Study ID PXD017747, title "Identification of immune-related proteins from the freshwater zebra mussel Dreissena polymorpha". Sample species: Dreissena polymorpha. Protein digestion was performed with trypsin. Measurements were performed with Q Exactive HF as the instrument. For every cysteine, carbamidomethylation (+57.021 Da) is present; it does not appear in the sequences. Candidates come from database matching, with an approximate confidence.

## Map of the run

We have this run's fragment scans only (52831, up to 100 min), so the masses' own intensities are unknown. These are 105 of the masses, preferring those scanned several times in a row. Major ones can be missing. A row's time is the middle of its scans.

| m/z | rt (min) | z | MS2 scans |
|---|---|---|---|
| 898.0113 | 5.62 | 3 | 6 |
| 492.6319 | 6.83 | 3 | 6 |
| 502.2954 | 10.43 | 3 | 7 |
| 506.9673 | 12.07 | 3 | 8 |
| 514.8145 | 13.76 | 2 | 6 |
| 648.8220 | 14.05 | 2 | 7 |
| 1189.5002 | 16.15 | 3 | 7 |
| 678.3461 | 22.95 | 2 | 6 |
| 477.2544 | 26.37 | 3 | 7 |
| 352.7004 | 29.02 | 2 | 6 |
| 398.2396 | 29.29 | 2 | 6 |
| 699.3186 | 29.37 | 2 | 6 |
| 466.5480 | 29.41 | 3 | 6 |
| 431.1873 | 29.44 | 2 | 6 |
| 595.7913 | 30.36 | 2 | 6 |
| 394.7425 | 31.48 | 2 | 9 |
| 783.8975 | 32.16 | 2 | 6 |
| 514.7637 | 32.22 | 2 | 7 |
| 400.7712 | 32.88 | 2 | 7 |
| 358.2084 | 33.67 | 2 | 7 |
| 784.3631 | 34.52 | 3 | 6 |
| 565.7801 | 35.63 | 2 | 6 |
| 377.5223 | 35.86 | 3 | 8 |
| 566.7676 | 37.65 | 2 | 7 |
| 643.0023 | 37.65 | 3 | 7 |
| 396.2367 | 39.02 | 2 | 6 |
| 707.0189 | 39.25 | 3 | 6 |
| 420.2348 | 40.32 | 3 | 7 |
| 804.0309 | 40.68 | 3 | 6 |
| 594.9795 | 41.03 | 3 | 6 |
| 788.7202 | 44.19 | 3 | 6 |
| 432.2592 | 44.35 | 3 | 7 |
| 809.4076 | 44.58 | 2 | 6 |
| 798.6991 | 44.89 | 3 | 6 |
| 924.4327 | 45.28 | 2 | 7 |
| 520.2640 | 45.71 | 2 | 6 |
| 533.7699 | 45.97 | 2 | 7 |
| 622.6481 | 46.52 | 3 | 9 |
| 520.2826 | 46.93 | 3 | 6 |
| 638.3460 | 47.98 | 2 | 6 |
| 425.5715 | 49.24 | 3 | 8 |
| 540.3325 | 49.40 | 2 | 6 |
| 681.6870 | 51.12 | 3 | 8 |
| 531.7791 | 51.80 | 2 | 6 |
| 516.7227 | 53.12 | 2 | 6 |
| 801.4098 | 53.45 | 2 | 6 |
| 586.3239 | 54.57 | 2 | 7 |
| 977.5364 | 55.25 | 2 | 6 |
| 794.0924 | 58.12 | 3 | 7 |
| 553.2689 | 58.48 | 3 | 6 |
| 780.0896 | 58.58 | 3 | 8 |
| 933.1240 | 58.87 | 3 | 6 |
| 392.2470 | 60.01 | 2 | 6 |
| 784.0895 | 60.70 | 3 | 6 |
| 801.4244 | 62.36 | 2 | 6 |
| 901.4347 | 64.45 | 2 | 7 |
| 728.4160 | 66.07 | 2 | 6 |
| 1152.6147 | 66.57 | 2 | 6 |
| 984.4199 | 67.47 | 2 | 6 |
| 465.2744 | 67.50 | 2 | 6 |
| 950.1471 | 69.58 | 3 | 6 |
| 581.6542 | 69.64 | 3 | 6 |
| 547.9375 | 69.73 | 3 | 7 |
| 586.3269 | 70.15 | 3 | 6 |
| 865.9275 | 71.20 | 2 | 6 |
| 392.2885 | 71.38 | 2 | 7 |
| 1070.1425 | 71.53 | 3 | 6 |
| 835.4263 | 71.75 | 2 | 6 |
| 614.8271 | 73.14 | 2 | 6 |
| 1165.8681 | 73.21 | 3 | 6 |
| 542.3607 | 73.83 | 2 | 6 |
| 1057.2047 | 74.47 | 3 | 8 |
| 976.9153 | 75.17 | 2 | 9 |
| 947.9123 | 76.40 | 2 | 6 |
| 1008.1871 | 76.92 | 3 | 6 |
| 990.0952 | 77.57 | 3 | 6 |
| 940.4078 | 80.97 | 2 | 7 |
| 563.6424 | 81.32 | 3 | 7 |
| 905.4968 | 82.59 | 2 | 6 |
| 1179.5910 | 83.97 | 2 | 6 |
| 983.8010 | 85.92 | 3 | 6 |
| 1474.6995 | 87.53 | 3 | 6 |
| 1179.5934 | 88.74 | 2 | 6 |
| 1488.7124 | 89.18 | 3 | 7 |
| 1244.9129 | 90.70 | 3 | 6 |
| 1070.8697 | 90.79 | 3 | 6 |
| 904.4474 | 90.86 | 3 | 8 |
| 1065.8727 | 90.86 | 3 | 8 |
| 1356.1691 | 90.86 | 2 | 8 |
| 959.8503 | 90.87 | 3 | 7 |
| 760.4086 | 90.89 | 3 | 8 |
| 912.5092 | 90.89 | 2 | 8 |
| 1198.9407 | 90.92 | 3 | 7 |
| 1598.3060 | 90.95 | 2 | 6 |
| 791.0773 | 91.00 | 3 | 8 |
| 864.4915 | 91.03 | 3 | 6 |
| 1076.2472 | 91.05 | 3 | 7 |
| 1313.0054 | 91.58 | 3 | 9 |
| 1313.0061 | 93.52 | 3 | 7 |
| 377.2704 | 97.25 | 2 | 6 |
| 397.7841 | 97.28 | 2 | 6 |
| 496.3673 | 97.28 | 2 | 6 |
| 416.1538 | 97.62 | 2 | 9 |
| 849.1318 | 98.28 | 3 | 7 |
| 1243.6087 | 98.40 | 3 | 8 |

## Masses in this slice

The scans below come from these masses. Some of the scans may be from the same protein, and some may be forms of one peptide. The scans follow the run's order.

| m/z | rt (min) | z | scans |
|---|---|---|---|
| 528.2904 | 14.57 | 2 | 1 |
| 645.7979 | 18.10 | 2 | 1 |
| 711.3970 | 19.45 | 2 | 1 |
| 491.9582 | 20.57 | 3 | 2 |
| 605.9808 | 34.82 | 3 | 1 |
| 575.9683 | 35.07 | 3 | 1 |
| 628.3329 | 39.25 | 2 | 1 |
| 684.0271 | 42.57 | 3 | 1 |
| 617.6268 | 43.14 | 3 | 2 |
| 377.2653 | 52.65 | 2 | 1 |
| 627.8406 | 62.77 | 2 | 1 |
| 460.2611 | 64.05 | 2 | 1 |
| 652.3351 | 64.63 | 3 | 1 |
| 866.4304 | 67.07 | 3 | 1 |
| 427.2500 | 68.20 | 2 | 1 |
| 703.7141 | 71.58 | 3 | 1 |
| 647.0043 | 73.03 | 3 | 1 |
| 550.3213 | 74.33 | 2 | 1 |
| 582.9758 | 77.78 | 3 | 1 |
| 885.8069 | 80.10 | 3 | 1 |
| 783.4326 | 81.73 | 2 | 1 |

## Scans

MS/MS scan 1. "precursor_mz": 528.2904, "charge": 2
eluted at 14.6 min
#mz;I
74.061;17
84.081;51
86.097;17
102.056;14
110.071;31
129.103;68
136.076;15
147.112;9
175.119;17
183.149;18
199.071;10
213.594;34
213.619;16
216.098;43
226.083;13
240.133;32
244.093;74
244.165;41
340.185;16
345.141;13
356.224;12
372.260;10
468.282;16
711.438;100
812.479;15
Ion assignments: {"y1 +K": 147.112, "y2 +P": 244.165, "y3 +K": 372.260, "y6 +PIE": 711.438, "y6^2": 356.224, "y7 +T": 812.479, "b2 +NE": 244.093, "b3 +T": 345.141, "y1-H2O": 129.103, "b2-H2O": 226.083, "a2": 216.098, "PIE internal": 340.185, "PIEK internal": 468.282, "T immonium": 74.061, "K-NH3 immonium": 84.081, "L/I immonium": 86.097, "E immonium": 102.056}
Assignment: NETPIEKPK
Assignment confidence: secure, 99%

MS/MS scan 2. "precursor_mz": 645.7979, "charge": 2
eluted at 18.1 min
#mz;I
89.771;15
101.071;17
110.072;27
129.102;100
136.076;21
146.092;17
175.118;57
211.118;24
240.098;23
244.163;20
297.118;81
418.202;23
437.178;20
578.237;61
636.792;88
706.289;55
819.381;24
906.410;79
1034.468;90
Ion assignments: {"y1 +R": 175.118, "y4 +GGE": 418.202, "y5 +C": 578.237, "y6 +Q": 706.289, "y7 +L": 819.381, "y8 +S": 906.410, "y10 +GA": 1034.468, "b2-NH3": 240.098, "b3-NH3": 297.118, "a1": 101.071, "p-H2O^2": 636.792}
Assignment: QQGASLQCGGER
Assignment confidence: secure, 99%

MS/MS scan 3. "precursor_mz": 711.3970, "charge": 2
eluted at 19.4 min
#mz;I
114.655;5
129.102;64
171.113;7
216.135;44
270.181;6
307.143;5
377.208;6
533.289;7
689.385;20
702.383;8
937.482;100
Ion assignments: {"y6^2": 377.208, "y8 +PS": 937.482, "y9^2 +K": 533.289, "b2 +GI": 171.113, "b3 +V": 270.181, "p-H2O^2": 702.383, "SK internal": 216.135}
Assignment: GIVSKPSPQQQPR
Assignment confidence: probable, 90%

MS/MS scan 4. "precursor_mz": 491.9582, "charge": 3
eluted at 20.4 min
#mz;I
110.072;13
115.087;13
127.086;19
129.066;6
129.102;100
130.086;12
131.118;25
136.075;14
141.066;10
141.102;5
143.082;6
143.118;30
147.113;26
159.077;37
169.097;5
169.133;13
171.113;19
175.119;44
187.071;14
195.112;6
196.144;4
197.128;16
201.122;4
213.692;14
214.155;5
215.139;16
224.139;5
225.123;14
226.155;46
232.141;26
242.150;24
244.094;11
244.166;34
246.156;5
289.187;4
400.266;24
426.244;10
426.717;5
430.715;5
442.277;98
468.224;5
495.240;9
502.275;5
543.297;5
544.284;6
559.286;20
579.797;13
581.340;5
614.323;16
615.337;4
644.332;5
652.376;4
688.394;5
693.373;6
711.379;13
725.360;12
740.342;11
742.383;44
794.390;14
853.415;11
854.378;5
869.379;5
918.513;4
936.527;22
Ion assignments: {"y1 +K": 147.113, "y2 +P": 244.166, "y5 +PAM": 543.297, "y6 +A": 614.323, "y7 +P": 711.379, "y9 +PK": 936.527, "y11^2 +PK": 581.340, "y13^2 +AA": 652.376, "b2 +VA": 171.113, "b3 +A": 242.150, "y1-H2O": 129.102, "y1-NH3": 130.086, "y2-H2O": 226.155, "b3-H2O": 224.139, "a2": 143.118, "a3": 214.155, "PAPAM internal": 468.224}
Assignment: VAAAPKPKPAPAMPK
Assignment confidence: secure, 99%

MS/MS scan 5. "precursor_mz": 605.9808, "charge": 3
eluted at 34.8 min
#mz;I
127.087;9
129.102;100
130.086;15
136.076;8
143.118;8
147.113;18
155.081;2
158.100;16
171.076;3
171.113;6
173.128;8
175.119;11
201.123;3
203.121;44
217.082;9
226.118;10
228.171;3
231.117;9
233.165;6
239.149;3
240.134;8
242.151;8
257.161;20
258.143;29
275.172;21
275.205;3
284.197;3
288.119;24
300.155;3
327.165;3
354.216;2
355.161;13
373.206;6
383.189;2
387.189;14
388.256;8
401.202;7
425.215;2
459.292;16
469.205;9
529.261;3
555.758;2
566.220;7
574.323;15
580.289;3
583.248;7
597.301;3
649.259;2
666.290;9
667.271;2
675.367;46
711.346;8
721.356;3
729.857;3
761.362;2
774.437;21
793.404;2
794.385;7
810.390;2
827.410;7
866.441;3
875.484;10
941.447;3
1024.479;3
Ion assignments: {"y1 +K": 147.113, "y2 +Q": 275.172, "y3 +I": 388.256, "y4 +A": 459.292, "y5 +D": 574.323, "y6 +T": 675.367, "y7 +V": 774.437, "y8 +T": 875.484, "y15^2": 793.404, "b2 +MV": 231.117, "b8": 827.410, "b9 +N": 941.447, "y1-H2O": 129.102, "y1-NH3": 130.086, "y2-H2O": 257.161, "y2-NH3": 258.143, "b8-NH3": 810.390, "b10-H2O": 1024.479, "a2": 203.121, "PG-CO internal": 127.087, "PG internal": 155.081, "TV-CO internal": 173.128, "TV internal": 201.123, "TD internal": 217.082, "PGA internal": 226.118, "VK internal": 228.171, "IQ internal": 242.151, "TDA internal": 288.119, "DAI internal": 300.155, "KPGA internal": 354.216, "PGAE internal": 355.161, "VTDA internal": 387.189, "TDAI internal": 401.202, "PGAEN internal": 469.205, "PGAENN internal": 583.248}
Assignment: MVKPGAENNTVTDAIQK
Assignment confidence: secure, 99%

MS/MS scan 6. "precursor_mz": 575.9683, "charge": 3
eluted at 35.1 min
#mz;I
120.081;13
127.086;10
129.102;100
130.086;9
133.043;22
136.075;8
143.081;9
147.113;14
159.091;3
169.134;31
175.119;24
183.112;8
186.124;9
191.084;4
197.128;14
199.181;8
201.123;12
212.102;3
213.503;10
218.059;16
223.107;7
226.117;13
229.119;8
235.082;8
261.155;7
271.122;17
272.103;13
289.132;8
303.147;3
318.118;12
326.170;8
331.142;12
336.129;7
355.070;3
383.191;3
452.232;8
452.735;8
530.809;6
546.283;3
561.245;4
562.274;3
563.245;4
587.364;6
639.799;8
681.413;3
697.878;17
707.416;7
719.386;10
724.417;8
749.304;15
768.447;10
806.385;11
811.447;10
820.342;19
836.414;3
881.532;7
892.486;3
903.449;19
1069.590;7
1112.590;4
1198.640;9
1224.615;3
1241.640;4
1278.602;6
Ion assignments: {"y1 +R": 175.119, "y4 +QLK(+43.01)": 587.364, "y5 +H": 724.417, "y6 +S": 811.447, "y9 +GML": 1112.590, "y10 +E": 1241.640, "y12^2 +PV": 719.386, "b2 +CK": 289.132, "y10-NH3": 1224.615, "b2-H2O": 271.122, "b2-NH3": 272.103, "a1": 133.043}
Assignment: CKPVEGMLSHQLK(+43.01)R
Assignment confidence: uncertain, 60%

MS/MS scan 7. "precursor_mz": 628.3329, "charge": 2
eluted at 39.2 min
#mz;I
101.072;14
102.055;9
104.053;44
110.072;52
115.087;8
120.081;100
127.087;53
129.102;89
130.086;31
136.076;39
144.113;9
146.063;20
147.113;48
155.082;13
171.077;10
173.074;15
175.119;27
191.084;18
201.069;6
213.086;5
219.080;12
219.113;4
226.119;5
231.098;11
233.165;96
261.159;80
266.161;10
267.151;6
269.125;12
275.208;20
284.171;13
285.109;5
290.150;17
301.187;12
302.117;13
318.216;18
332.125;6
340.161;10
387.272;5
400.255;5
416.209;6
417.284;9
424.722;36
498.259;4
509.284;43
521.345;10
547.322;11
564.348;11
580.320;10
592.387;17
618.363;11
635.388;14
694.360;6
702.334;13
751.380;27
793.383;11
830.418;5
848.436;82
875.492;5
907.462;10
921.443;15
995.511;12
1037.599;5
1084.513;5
Ion assignments: {"y1 +K": 147.113, "y2 +H": 284.171, "y4 +PQ": 509.284, "y5 +A": 580.320, "y6 +N": 694.360, "y7 +G": 751.380, "y8 +P": 848.436, "y8^2": 424.722, "y9 +F": 995.511, "y9^2": 498.259, "b2 +IF": 261.159, "y1-H2O": 129.102, "y1-NH3": 130.086, "y2-H2O": 266.161, "y8-NH3^2": 416.209, "a2": 233.165, "PG-CO internal": 127.087, "PG internal": 155.082, "PQ internal": 226.119, "PGN internal": 269.125, "PGNA internal": 340.161, "Q immonium": 101.072, "H immonium": 110.072, "F immonium": 120.081}
Assignment: IFFPGNAPQHK
Assignment confidence: secure, 99%

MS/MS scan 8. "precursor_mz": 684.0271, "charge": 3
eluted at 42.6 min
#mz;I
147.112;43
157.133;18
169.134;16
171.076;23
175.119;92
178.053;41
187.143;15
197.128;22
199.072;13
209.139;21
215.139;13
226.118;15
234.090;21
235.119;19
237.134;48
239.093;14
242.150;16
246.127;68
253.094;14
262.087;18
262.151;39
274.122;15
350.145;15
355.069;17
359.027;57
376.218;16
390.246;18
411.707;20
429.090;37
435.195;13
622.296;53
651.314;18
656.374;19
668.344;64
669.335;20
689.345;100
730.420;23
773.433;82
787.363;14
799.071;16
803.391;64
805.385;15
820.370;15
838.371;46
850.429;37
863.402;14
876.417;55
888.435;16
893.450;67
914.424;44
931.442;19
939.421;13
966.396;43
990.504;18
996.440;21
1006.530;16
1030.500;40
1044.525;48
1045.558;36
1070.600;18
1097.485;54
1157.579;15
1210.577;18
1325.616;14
Ion assignments: {"y1 +K": 147.112, "y3 +TQ": 376.218, "y6 +PSE": 689.345, "y7 +N": 803.391, "y8 +Q": 931.442, "y9 +I": 1044.525, "b2 +HV": 237.134, "b6": 651.314, "b7^2 +K(+43.01)": 411.707, "b8 +A": 893.450, "b9 +I": 1006.530, "b16^2": 888.435, "y8-NH3": 914.424, "b7-NH3": 805.385, "b8-NH3": 876.417, "a2": 209.139}
Assignment: HVIDGEK(+43.01)AIIQNPSETQK
Assignment confidence: probable, 90%

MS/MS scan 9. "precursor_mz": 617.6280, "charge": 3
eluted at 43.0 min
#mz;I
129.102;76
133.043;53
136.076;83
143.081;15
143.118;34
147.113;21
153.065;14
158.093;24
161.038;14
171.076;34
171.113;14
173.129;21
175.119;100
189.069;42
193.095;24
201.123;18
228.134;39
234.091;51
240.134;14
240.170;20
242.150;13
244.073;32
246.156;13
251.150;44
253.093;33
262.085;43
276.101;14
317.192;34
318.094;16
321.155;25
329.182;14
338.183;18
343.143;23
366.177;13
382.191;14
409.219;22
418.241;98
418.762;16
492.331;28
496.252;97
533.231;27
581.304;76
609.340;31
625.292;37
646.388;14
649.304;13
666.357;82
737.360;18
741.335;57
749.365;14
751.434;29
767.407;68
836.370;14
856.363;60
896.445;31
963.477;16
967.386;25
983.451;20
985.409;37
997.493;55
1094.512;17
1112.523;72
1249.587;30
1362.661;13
Ion assignments: {"y1 +R": 175.119, "y2 +Y": 338.183, "y3 +A": 409.219, "y4 +S": 496.252, "y5 +L": 609.340, "y6 +G": 666.357, "y7 +T": 767.407, "y8 +E": 896.445, "y9 +T": 997.493, "y10 +D": 1112.523, "y11 +H": 1249.587, "y11^2": 625.292, "y12 +L": 1362.661, "b2 +CT": 262.085, "y1-NH3": 158.093, "y2-NH3": 321.155, "y10-H2O": 1094.512, "y13-NH3^2": 737.360, "b2-H2O": 244.073, "b3-H2O": 343.143, "b7-H2O": 836.370, "a1": 133.043, "a2": 234.091, "GL-CO internal": 143.118, "GL internal": 171.113, "TV-CO internal": 173.129, "TV internal": 201.123, "VQ internal": 228.134, "QL internal": 242.150, "LH internal": 251.150, "HD internal": 253.093, "TVQ internal": 329.182, "LHD internal": 366.177, "Y immonium": 136.076}
Assignment: CTVQLHDTETGLSAYR
Assignment confidence: secure, 99%

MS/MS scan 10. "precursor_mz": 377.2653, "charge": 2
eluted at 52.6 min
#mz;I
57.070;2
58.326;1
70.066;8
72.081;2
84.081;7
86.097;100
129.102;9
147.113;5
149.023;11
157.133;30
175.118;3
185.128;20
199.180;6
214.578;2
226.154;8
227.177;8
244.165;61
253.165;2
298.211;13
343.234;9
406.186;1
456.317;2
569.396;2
Ion assignments: {"y1 +K": 147.113, "y2 +P": 244.165, "y3 +V": 343.234, "y4 +L": 456.317, "y5 +I": 569.396, "b2 +LA": 185.128, "b3 +I": 298.211, "y1-H2O": 129.102, "y2-H2O": 226.154, "a2": 157.133, "IL-CO internal": 199.180, "IL internal": 227.177, "P immonium": 70.066, "V immonium": 72.081, "K-NH3 immonium": 84.081, "L/I immonium": 86.097}
Assignment: LAILVPK
Assignment confidence: secure, 99%

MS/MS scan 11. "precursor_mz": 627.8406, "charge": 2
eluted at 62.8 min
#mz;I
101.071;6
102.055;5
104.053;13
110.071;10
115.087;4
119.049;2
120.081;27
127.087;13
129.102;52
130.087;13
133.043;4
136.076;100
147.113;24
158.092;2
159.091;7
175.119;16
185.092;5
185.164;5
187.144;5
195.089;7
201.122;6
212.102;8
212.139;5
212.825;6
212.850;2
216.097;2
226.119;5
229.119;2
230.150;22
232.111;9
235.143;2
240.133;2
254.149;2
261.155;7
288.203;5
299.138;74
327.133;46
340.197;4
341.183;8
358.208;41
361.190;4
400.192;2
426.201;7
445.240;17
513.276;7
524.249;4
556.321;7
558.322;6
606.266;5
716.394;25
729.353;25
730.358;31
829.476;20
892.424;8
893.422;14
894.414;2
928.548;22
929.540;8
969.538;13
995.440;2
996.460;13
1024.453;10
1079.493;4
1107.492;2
Ion assignments: {"y1 +K": 147.113, "y2 +N": 261.155, "y3 +P": 358.208, "y4 +S": 445.240, "y5 +L": 558.322, "y7 +SA": 716.394, "y8 +L": 829.476, "y9 +V": 928.548, "b2 +YY": 327.133, "b3 +V": 426.201, "y1-H2O": 129.102, "y1-NH3": 130.087, "y3-H2O": 340.197, "y3-NH3": 341.183, "a2": 299.138, "SP internal": 185.092, "LS internal": 201.122, "PN internal": 212.102, "Y immonium": 136.076}
Assignment: YYVLSALSPNK
Assignment confidence: secure, 99%

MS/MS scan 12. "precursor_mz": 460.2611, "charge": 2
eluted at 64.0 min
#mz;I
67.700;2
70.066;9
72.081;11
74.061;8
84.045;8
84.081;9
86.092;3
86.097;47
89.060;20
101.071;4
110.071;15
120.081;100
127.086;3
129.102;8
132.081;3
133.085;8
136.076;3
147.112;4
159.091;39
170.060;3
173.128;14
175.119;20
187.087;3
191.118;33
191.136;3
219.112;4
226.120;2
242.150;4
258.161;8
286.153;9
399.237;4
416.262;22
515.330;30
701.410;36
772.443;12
Ion assignments: {"y1 +R": 175.119, "y3 +LQ": 416.262, "y4 +V": 515.330, "y5 +W": 701.410, "y6 +A": 772.443, "b2 +FA": 219.112, "y2-NH3": 286.153, "y3-NH3": 399.237, "a2": 191.118, "LQ internal": 242.150, "V immonium": 72.081, "Q-NH3 immonium": 84.045, "L/I immonium": 86.097, "Q immonium": 101.071, "F immonium": 120.081, "W immonium": 159.091}
Assignment: FAWVLQR
Assignment confidence: secure, 99%

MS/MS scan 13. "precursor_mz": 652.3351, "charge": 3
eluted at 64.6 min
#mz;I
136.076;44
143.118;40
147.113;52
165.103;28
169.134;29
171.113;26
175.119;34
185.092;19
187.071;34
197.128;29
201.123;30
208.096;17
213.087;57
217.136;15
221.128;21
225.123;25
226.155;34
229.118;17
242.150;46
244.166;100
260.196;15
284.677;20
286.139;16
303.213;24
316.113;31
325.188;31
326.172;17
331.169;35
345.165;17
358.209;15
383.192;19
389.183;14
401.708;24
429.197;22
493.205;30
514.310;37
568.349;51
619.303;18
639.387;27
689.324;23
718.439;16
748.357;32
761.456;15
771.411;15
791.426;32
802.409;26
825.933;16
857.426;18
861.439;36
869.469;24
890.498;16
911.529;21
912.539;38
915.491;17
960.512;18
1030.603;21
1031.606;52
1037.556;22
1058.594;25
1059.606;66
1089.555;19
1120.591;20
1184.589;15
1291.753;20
Ion assignments: {"y1 +K": 147.113, "y2 +I": 260.196, "y7": 791.426, "y8 +V": 890.498, "y9 +F": 1037.556, "y10 +M(+15.99)": 1184.589, "y15^2": 857.426, "b2 +IQ": 242.150, "b7": 771.411, "b2-NH3": 225.123}
Assignment: IQPDIGFM(+15.99)FVNSSDKIK
Assignment confidence: probable, 90%

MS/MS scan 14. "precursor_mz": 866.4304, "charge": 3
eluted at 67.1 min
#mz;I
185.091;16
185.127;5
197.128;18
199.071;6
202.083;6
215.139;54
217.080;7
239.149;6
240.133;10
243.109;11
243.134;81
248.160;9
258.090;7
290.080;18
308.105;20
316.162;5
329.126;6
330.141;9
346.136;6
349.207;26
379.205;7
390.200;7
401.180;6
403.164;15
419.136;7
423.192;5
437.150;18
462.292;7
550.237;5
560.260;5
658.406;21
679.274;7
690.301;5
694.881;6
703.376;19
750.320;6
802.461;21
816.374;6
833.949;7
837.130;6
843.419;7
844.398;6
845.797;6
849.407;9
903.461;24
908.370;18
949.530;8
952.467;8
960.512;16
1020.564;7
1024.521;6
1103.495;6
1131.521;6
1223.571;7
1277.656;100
Ion assignments: {"y2 +TK": 248.160, "y3 +T": 349.207, "y4 +L": 462.292, "y6 +PV": 658.406, "y8 +GS": 802.461, "y9 +F": 949.530, "y10 +A": 1020.564, "y12 +PC": 1277.656, "y13^2 +K": 703.376, "y17^2": 903.461, "y19^2 +EL": 1024.521, "b2 +IE": 243.134, "b3 +F": 390.200, "b4 +C": 550.237, "b5 +E": 679.274, "b14-NH3^2": 816.374, "a2": 215.139, "SP internal": 185.091, "LA internal": 185.127, "PV internal": 197.128, "SN internal": 202.083, "NQ internal": 243.109, "PC internal": 258.090, "CE internal": 290.080, "FC internal": 308.105, "PCA internal": 329.126, "SNQ internal": 330.141, "CEL internal": 403.164, "EFC-H2O internal": 419.136, "EFC internal": 437.150}
Assignment: IEFCELASNQKPCAFGSPVLTTK
Assignment confidence: secure, 99%

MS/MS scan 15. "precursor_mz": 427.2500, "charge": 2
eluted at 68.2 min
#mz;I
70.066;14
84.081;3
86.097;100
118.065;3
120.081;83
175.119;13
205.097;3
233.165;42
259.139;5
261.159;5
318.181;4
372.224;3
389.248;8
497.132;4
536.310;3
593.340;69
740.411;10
Ion assignments: {"y1 +R": 175.119, "y3 +IT": 389.248, "y5 +GF": 593.340, "y6 +F": 740.411, "b2 +LF": 261.159, "b3 +G": 318.181, "y2-NH3": 259.139, "y3-NH3": 372.224, "a2": 233.165, "FG internal": 205.097, "L/I immonium": 86.097, "F immonium": 120.081}
Assignment: LFGFITR
Assignment confidence: secure, 99%

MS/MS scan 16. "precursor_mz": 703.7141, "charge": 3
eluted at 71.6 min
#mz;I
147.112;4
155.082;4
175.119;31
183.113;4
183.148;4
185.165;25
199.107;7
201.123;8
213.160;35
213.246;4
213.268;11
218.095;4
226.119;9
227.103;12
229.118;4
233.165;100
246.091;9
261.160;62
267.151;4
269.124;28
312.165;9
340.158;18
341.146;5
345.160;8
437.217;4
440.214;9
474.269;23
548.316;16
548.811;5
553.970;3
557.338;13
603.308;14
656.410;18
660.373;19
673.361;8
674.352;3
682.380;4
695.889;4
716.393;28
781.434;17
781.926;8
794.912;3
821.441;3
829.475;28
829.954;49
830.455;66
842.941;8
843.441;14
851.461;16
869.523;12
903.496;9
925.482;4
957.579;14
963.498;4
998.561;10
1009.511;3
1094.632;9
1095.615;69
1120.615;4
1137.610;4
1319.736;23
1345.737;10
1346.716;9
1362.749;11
Ion assignments: none made
Assignment: not identified

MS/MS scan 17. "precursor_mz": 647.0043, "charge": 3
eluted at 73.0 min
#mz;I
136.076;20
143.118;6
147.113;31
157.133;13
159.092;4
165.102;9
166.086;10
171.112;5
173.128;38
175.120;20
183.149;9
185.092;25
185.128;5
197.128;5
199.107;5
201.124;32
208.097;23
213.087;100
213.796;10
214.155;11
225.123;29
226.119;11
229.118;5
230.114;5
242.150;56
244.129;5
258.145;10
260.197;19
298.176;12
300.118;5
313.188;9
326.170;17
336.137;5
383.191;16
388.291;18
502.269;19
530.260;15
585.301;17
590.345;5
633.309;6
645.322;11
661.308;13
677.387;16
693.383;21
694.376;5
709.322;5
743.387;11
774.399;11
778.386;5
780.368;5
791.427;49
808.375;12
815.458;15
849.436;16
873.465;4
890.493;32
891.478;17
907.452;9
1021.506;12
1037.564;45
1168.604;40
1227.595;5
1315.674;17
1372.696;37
Compared with scan 13, the neutral mass is about 15.99 Da lighter. Recurring here: that scan's b2, y1, y2, y7, y8 and y9. Moved by the same mass, divided by the ion's charge: scan 13's y10 to 1168.604, y15^2 to 849.436.
Ion assignments: {"y1 +K": 147.113, "y2 +I": 260.197, "y3 +K": 388.291, "y5 +SD": 590.345, "y6 +S": 677.387, "y7 +N": 791.427, "y8 +V": 890.493, "y9 +F": 1037.564, "y10 +M": 1168.604, "y11 +F": 1315.674, "y12 +G": 1372.696, "y13^2 +I": 743.387, "y15^2 +PD": 849.436, "b2 +IQ": 242.150, "y7-NH3": 774.399, "y8-NH3": 873.465, "b2-NH3": 225.123, "a2": 214.155, "IG-CO internal": 143.118, "IG internal": 171.112, "PD-CO internal": 185.092, "DI-CO internal": 201.124, "PD internal": 213.087, "QP internal": 226.119, "DI internal": 229.118, "DK internal": 244.129, "PDI internal": 326.170, "GFM internal": 336.137, "PDIG internal": 383.191, "PDIGF internal": 530.260}
Assignment: IQPDIGFMFVNSSDKIK
Assignment confidence: secure, 99%

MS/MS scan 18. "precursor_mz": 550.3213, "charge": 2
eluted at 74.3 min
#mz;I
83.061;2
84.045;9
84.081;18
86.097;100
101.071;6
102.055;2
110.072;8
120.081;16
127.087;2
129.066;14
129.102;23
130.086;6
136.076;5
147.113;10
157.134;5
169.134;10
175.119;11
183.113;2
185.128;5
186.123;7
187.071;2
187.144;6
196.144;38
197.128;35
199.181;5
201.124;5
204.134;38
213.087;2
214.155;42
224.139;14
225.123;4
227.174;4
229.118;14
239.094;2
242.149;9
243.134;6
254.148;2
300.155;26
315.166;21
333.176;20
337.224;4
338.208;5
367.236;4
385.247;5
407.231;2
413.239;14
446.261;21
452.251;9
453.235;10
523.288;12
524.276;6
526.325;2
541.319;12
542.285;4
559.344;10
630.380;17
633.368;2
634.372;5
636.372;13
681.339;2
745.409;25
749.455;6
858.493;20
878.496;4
Ion assignments: {"y1 +K": 147.113, "y2 +G": 204.134, "y3 +E": 333.176, "y4 +L": 446.261, "y5 +L": 559.344, "y6 +A": 630.380, "y7 +D": 745.409, "y8 +L": 858.493, "b2 +QI": 242.149, "y1-H2O": 129.102, "y1-NH3": 130.086, "y2-H2O": 186.123, "y3-H2O": 315.166, "b2-H2O": 224.139, "b2-NH3": 225.123, "b3-H2O": 337.224, "b3-NH3": 338.208, "b4-H2O": 452.251, "b4-NH3": 453.235, "b5-H2O": 523.288, "b5-NH3": 524.276, "b6-H2O": 636.372, "b7-H2O": 749.455, "b8-H2O": 878.496, "a1": 101.071, "a2": 214.155, "p-H2O^2": 541.319, "AL-CO internal": 157.134, "AL internal": 185.128, "DA internal": 187.071, "IL-CO internal": 199.181, "LD-CO internal": 201.124, "IL internal": 227.174, "LD internal": 229.118, "LE internal": 243.134, "LDA internal": 300.155, "ILDA internal": 413.239, "E-H2O immonium": 84.045, "K-NH3 immonium": 84.081, "L/I immonium": 86.097, "E immonium": 102.055}
Assignment: QILDALLEGK
Assignment confidence: secure, 99%

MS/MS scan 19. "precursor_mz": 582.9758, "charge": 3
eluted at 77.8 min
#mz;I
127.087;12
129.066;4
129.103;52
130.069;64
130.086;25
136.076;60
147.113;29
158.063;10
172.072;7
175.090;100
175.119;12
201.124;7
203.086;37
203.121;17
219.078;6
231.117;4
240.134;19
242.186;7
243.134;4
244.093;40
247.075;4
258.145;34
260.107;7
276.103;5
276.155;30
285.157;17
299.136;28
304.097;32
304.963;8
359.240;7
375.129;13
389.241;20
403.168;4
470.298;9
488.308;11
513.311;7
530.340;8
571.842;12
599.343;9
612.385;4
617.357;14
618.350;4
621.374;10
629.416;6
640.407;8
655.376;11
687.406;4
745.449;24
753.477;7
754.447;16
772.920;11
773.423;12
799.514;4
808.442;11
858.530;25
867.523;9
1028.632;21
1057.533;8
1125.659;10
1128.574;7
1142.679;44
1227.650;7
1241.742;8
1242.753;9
Ion assignments: {"y1 +K": 147.113, "y2 +E": 276.155, "y3 +I": 389.241, "y4 +V": 488.308, "y5 +E": 617.357, "y6 +K": 745.449, "y7 +L": 858.530, "y9 +GL": 1028.632, "y10 +N": 1142.679, "y10^2": 571.842, "y11 +V": 1241.742, "y11^2": 621.374, "y14^2 +GDM": 772.920, "y15^2 +A": 808.442, "b2 +MA": 203.086, "b3 +G": 260.107, "b4 +D": 375.129, "y1-H2O": 129.103, "y1-NH3": 130.086, "y2-H2O": 258.145, "y2-NH3^2": 130.069, "y4-H2O": 470.298, "y5-H2O": 599.343, "y10-NH3": 1125.659, "a2": 175.090, "AG internal": 129.066, "NG internal": 172.072, "MV-CO internal": 203.121, "DM-CO internal": 219.078, "MV internal": 231.117, "LK internal": 242.186, "IE internal": 243.134, "AGD internal": 244.093, "DM internal": 247.075, "NGL internal": 285.157, "GDM internal": 304.097, "GDMV internal": 403.168, "y14^2+i": 773.423, "y11+i": 1242.753}
Assignment: MAGDMVNGLLKEVIEK
Assignment confidence: secure, 99%

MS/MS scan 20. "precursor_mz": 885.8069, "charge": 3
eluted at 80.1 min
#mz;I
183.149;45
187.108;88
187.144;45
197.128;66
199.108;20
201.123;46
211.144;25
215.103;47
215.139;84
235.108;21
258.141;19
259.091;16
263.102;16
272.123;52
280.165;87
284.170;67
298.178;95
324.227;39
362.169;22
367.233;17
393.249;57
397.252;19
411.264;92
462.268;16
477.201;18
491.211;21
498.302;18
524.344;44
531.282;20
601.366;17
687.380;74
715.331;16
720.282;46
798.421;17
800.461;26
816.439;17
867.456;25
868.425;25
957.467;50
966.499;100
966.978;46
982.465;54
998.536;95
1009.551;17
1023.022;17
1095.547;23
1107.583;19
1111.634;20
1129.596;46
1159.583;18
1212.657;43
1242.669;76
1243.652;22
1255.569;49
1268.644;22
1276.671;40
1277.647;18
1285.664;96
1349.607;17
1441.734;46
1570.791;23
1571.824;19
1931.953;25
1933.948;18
Ion assignments: {"y2 +HK": 284.170, "y4 +TL": 498.302, "y6 +WN": 798.421, "y8 +IS": 998.536, "y9 +L": 1111.634, "y10 +T": 1212.657, "y12 +ND": 1441.734, "y13 +E": 1570.791, "y16 +PTY": 1931.953, "y17^2 +I": 1023.022, "b2 +SL": 201.123, "b3 +P": 298.178, "b4 +V": 397.252, "y7-H2O": 867.456, "y7-NH3": 868.425, "y16-H2O^2": 957.467, "b3-H2O": 280.165, "IIP internal": 324.227, "PTY internal": 362.169, "PTYE internal": 491.211, "PVTII internal": 524.344, "PTYEND internal": 720.282}
Assignment: SLPVTIIPTYENDTLISWNTLHK
Assignment confidence: secure, 99%

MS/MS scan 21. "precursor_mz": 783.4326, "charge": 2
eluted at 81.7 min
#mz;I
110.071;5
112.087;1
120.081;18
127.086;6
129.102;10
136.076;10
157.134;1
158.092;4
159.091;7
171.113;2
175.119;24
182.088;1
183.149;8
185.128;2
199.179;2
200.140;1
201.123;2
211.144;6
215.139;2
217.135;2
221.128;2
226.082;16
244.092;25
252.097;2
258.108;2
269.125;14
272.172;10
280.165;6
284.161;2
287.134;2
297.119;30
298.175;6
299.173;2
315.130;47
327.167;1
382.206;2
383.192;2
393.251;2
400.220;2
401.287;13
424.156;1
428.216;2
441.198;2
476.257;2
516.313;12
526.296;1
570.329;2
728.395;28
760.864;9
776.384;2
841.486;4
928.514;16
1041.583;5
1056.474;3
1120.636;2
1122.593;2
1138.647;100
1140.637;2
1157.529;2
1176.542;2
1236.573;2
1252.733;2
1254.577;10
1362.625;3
Ion assignments: {"y1 +R": 175.119, "y3 +LL": 401.287, "y4 +D": 516.313, "y6 +PD": 728.395, "y7 +I": 841.486, "y8 +S": 928.514, "y9 +L": 1041.583, "y10 +P": 1138.647, "b2 +EN": 244.092, "b3 +A": 315.130, "b4 +L": 428.216, "y1-NH3": 158.092, "y10-H2O": 1120.636, "b2-H2O": 226.082, "b3-H2O": 297.119, "a3": 287.134, "a4": 400.220, "AL-CO internal": 157.134, "LP-CO internal": 183.149, "AL internal": 185.128, "LS internal": 201.123, "LP internal": 211.144, "PLS-H2O internal": 280.165, "PLS internal": 298.175, "NAL internal": 299.173, "IPDD internal": 441.198, "R-NH3 immonium": 112.087}
Assignment: ENALPLSIPDDLLR
Assignment confidence: secure, 99%

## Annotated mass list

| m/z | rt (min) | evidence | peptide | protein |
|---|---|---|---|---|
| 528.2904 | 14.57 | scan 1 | NETPIEKPK | Microtubule-associated protein futsch (A0A9D4H9P8) |
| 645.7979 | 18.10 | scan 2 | QQGASLQCGGER | a variant or close relative of Omega-crystallin (A0A9D4G6D6) |
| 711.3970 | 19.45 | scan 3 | GIVSKPSPQQQPR | DCC-interacting protein 13-alpha (A0A9D4JP55) |
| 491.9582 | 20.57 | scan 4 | VAAAPKPKPAPAMPK | Microtubule-associated protein futsch (A0A9D4H9P8) |
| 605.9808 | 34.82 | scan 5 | MVKPGAENNTVTDAIQK | Peptidase M24 domain-containing protein (A0A9D4M2N9) |
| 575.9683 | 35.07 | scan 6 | CKPVEGMLSHQLK(+43.01)R (uncertain) | Peptidase M24 domain-containing protein (A0A9D4M2N9), if the peptide is right |
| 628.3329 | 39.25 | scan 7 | IFFPGNAPQHK | Microtubule-associated protein futsch (A0A9D4H9P8) |
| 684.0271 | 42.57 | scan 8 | HVIDGEK(+43.01)AIIQNPSETQK | Peptidase M24 domain-containing protein (A0A9D4M2N9) |
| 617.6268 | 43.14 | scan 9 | CTVQLHDTETGLSAYR | Microtubule-associated protein futsch (A0A9D4H9P8) |
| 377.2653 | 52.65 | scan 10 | LAILVPK | Acyl-CoA synthetase short-chain family member 3, mitochondrial (A0A9D4MUK6) |
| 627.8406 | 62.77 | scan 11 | YYVLSALSPNK | Microtubule-associated protein futsch (A0A9D4H9P8) |
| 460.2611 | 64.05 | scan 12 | FAWVLQR | Acyl-CoA synthetase short-chain family member 3, mitochondrial (A0A9D4MUK6) |
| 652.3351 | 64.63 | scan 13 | IQPDIGFM(+15.99)FVNSSDKIK | Microtubule-associated protein futsch (A0A9D4H9P8) |
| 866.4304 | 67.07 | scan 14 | IEFCELASNQKPCAFGSPVLTTK | Uncharacterized protein (A0A9D4IU72) |
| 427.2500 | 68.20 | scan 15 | LFGFITR | DCC-interacting protein 13-alpha (A0A9D4JP55) |
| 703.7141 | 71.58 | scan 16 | unlabelled | - |
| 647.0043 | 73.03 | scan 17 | IQPDIGFMFVNSSDKIK | Microtubule-associated protein futsch (A0A9D4H9P8) |
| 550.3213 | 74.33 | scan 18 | QILDALLEGK | Microtubule-associated protein futsch (A0A9D4H9P8) |
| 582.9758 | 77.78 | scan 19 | MAGDMVNGLLKEVIEK | Peptidase M24 domain-containing protein (A0A9D4M2N9) |
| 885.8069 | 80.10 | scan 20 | SLPVTIIPTYENDTLISWNTLHK | Microtubule-associated protein futsch (A0A9D4H9P8) |
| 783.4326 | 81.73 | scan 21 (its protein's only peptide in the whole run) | ENALPLSIPDDLLR | Mitochondria-eating protein C-terminal domain-containing protein (A0A9D4KNQ1) (rests on one peptide) |

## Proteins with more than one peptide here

- Scans 1, 4, 7, 9, 11, 13, 17, 18 and 20: 8 peptides of Microtubule-associated protein futsch (DPMN_103399, A0A9D4H9P8). These scans cover residues 276-292, 413-423, 476-484, 499-513, 1547-1567, 1574-1596 and 1613-1628 of its 1631 residues.
- Scans 3 and 15: 2 peptides of DCC-interacting protein 13-alpha (DPMN_121040, A0A9D4JP55). These scans cover residues 380-392 and 578-584 of its 643 residues.
- Scans 5, 8 and 19: 3 peptides of Peptidase M24 domain-containing protein (DPMN_031729, A0A9D4M2N9). These scans cover residues 22-37, 155-171 and 192-209 of its 209 residues. Scan 6 may belong here too.
- Scans 10 and 12: 2 peptides of Acyl-CoA synthetase short-chain family member 3, mitochondrial (DPMN_006445, A0A9D4MUK6). These scans cover residues 149-155 and 630-636 of its 687 residues.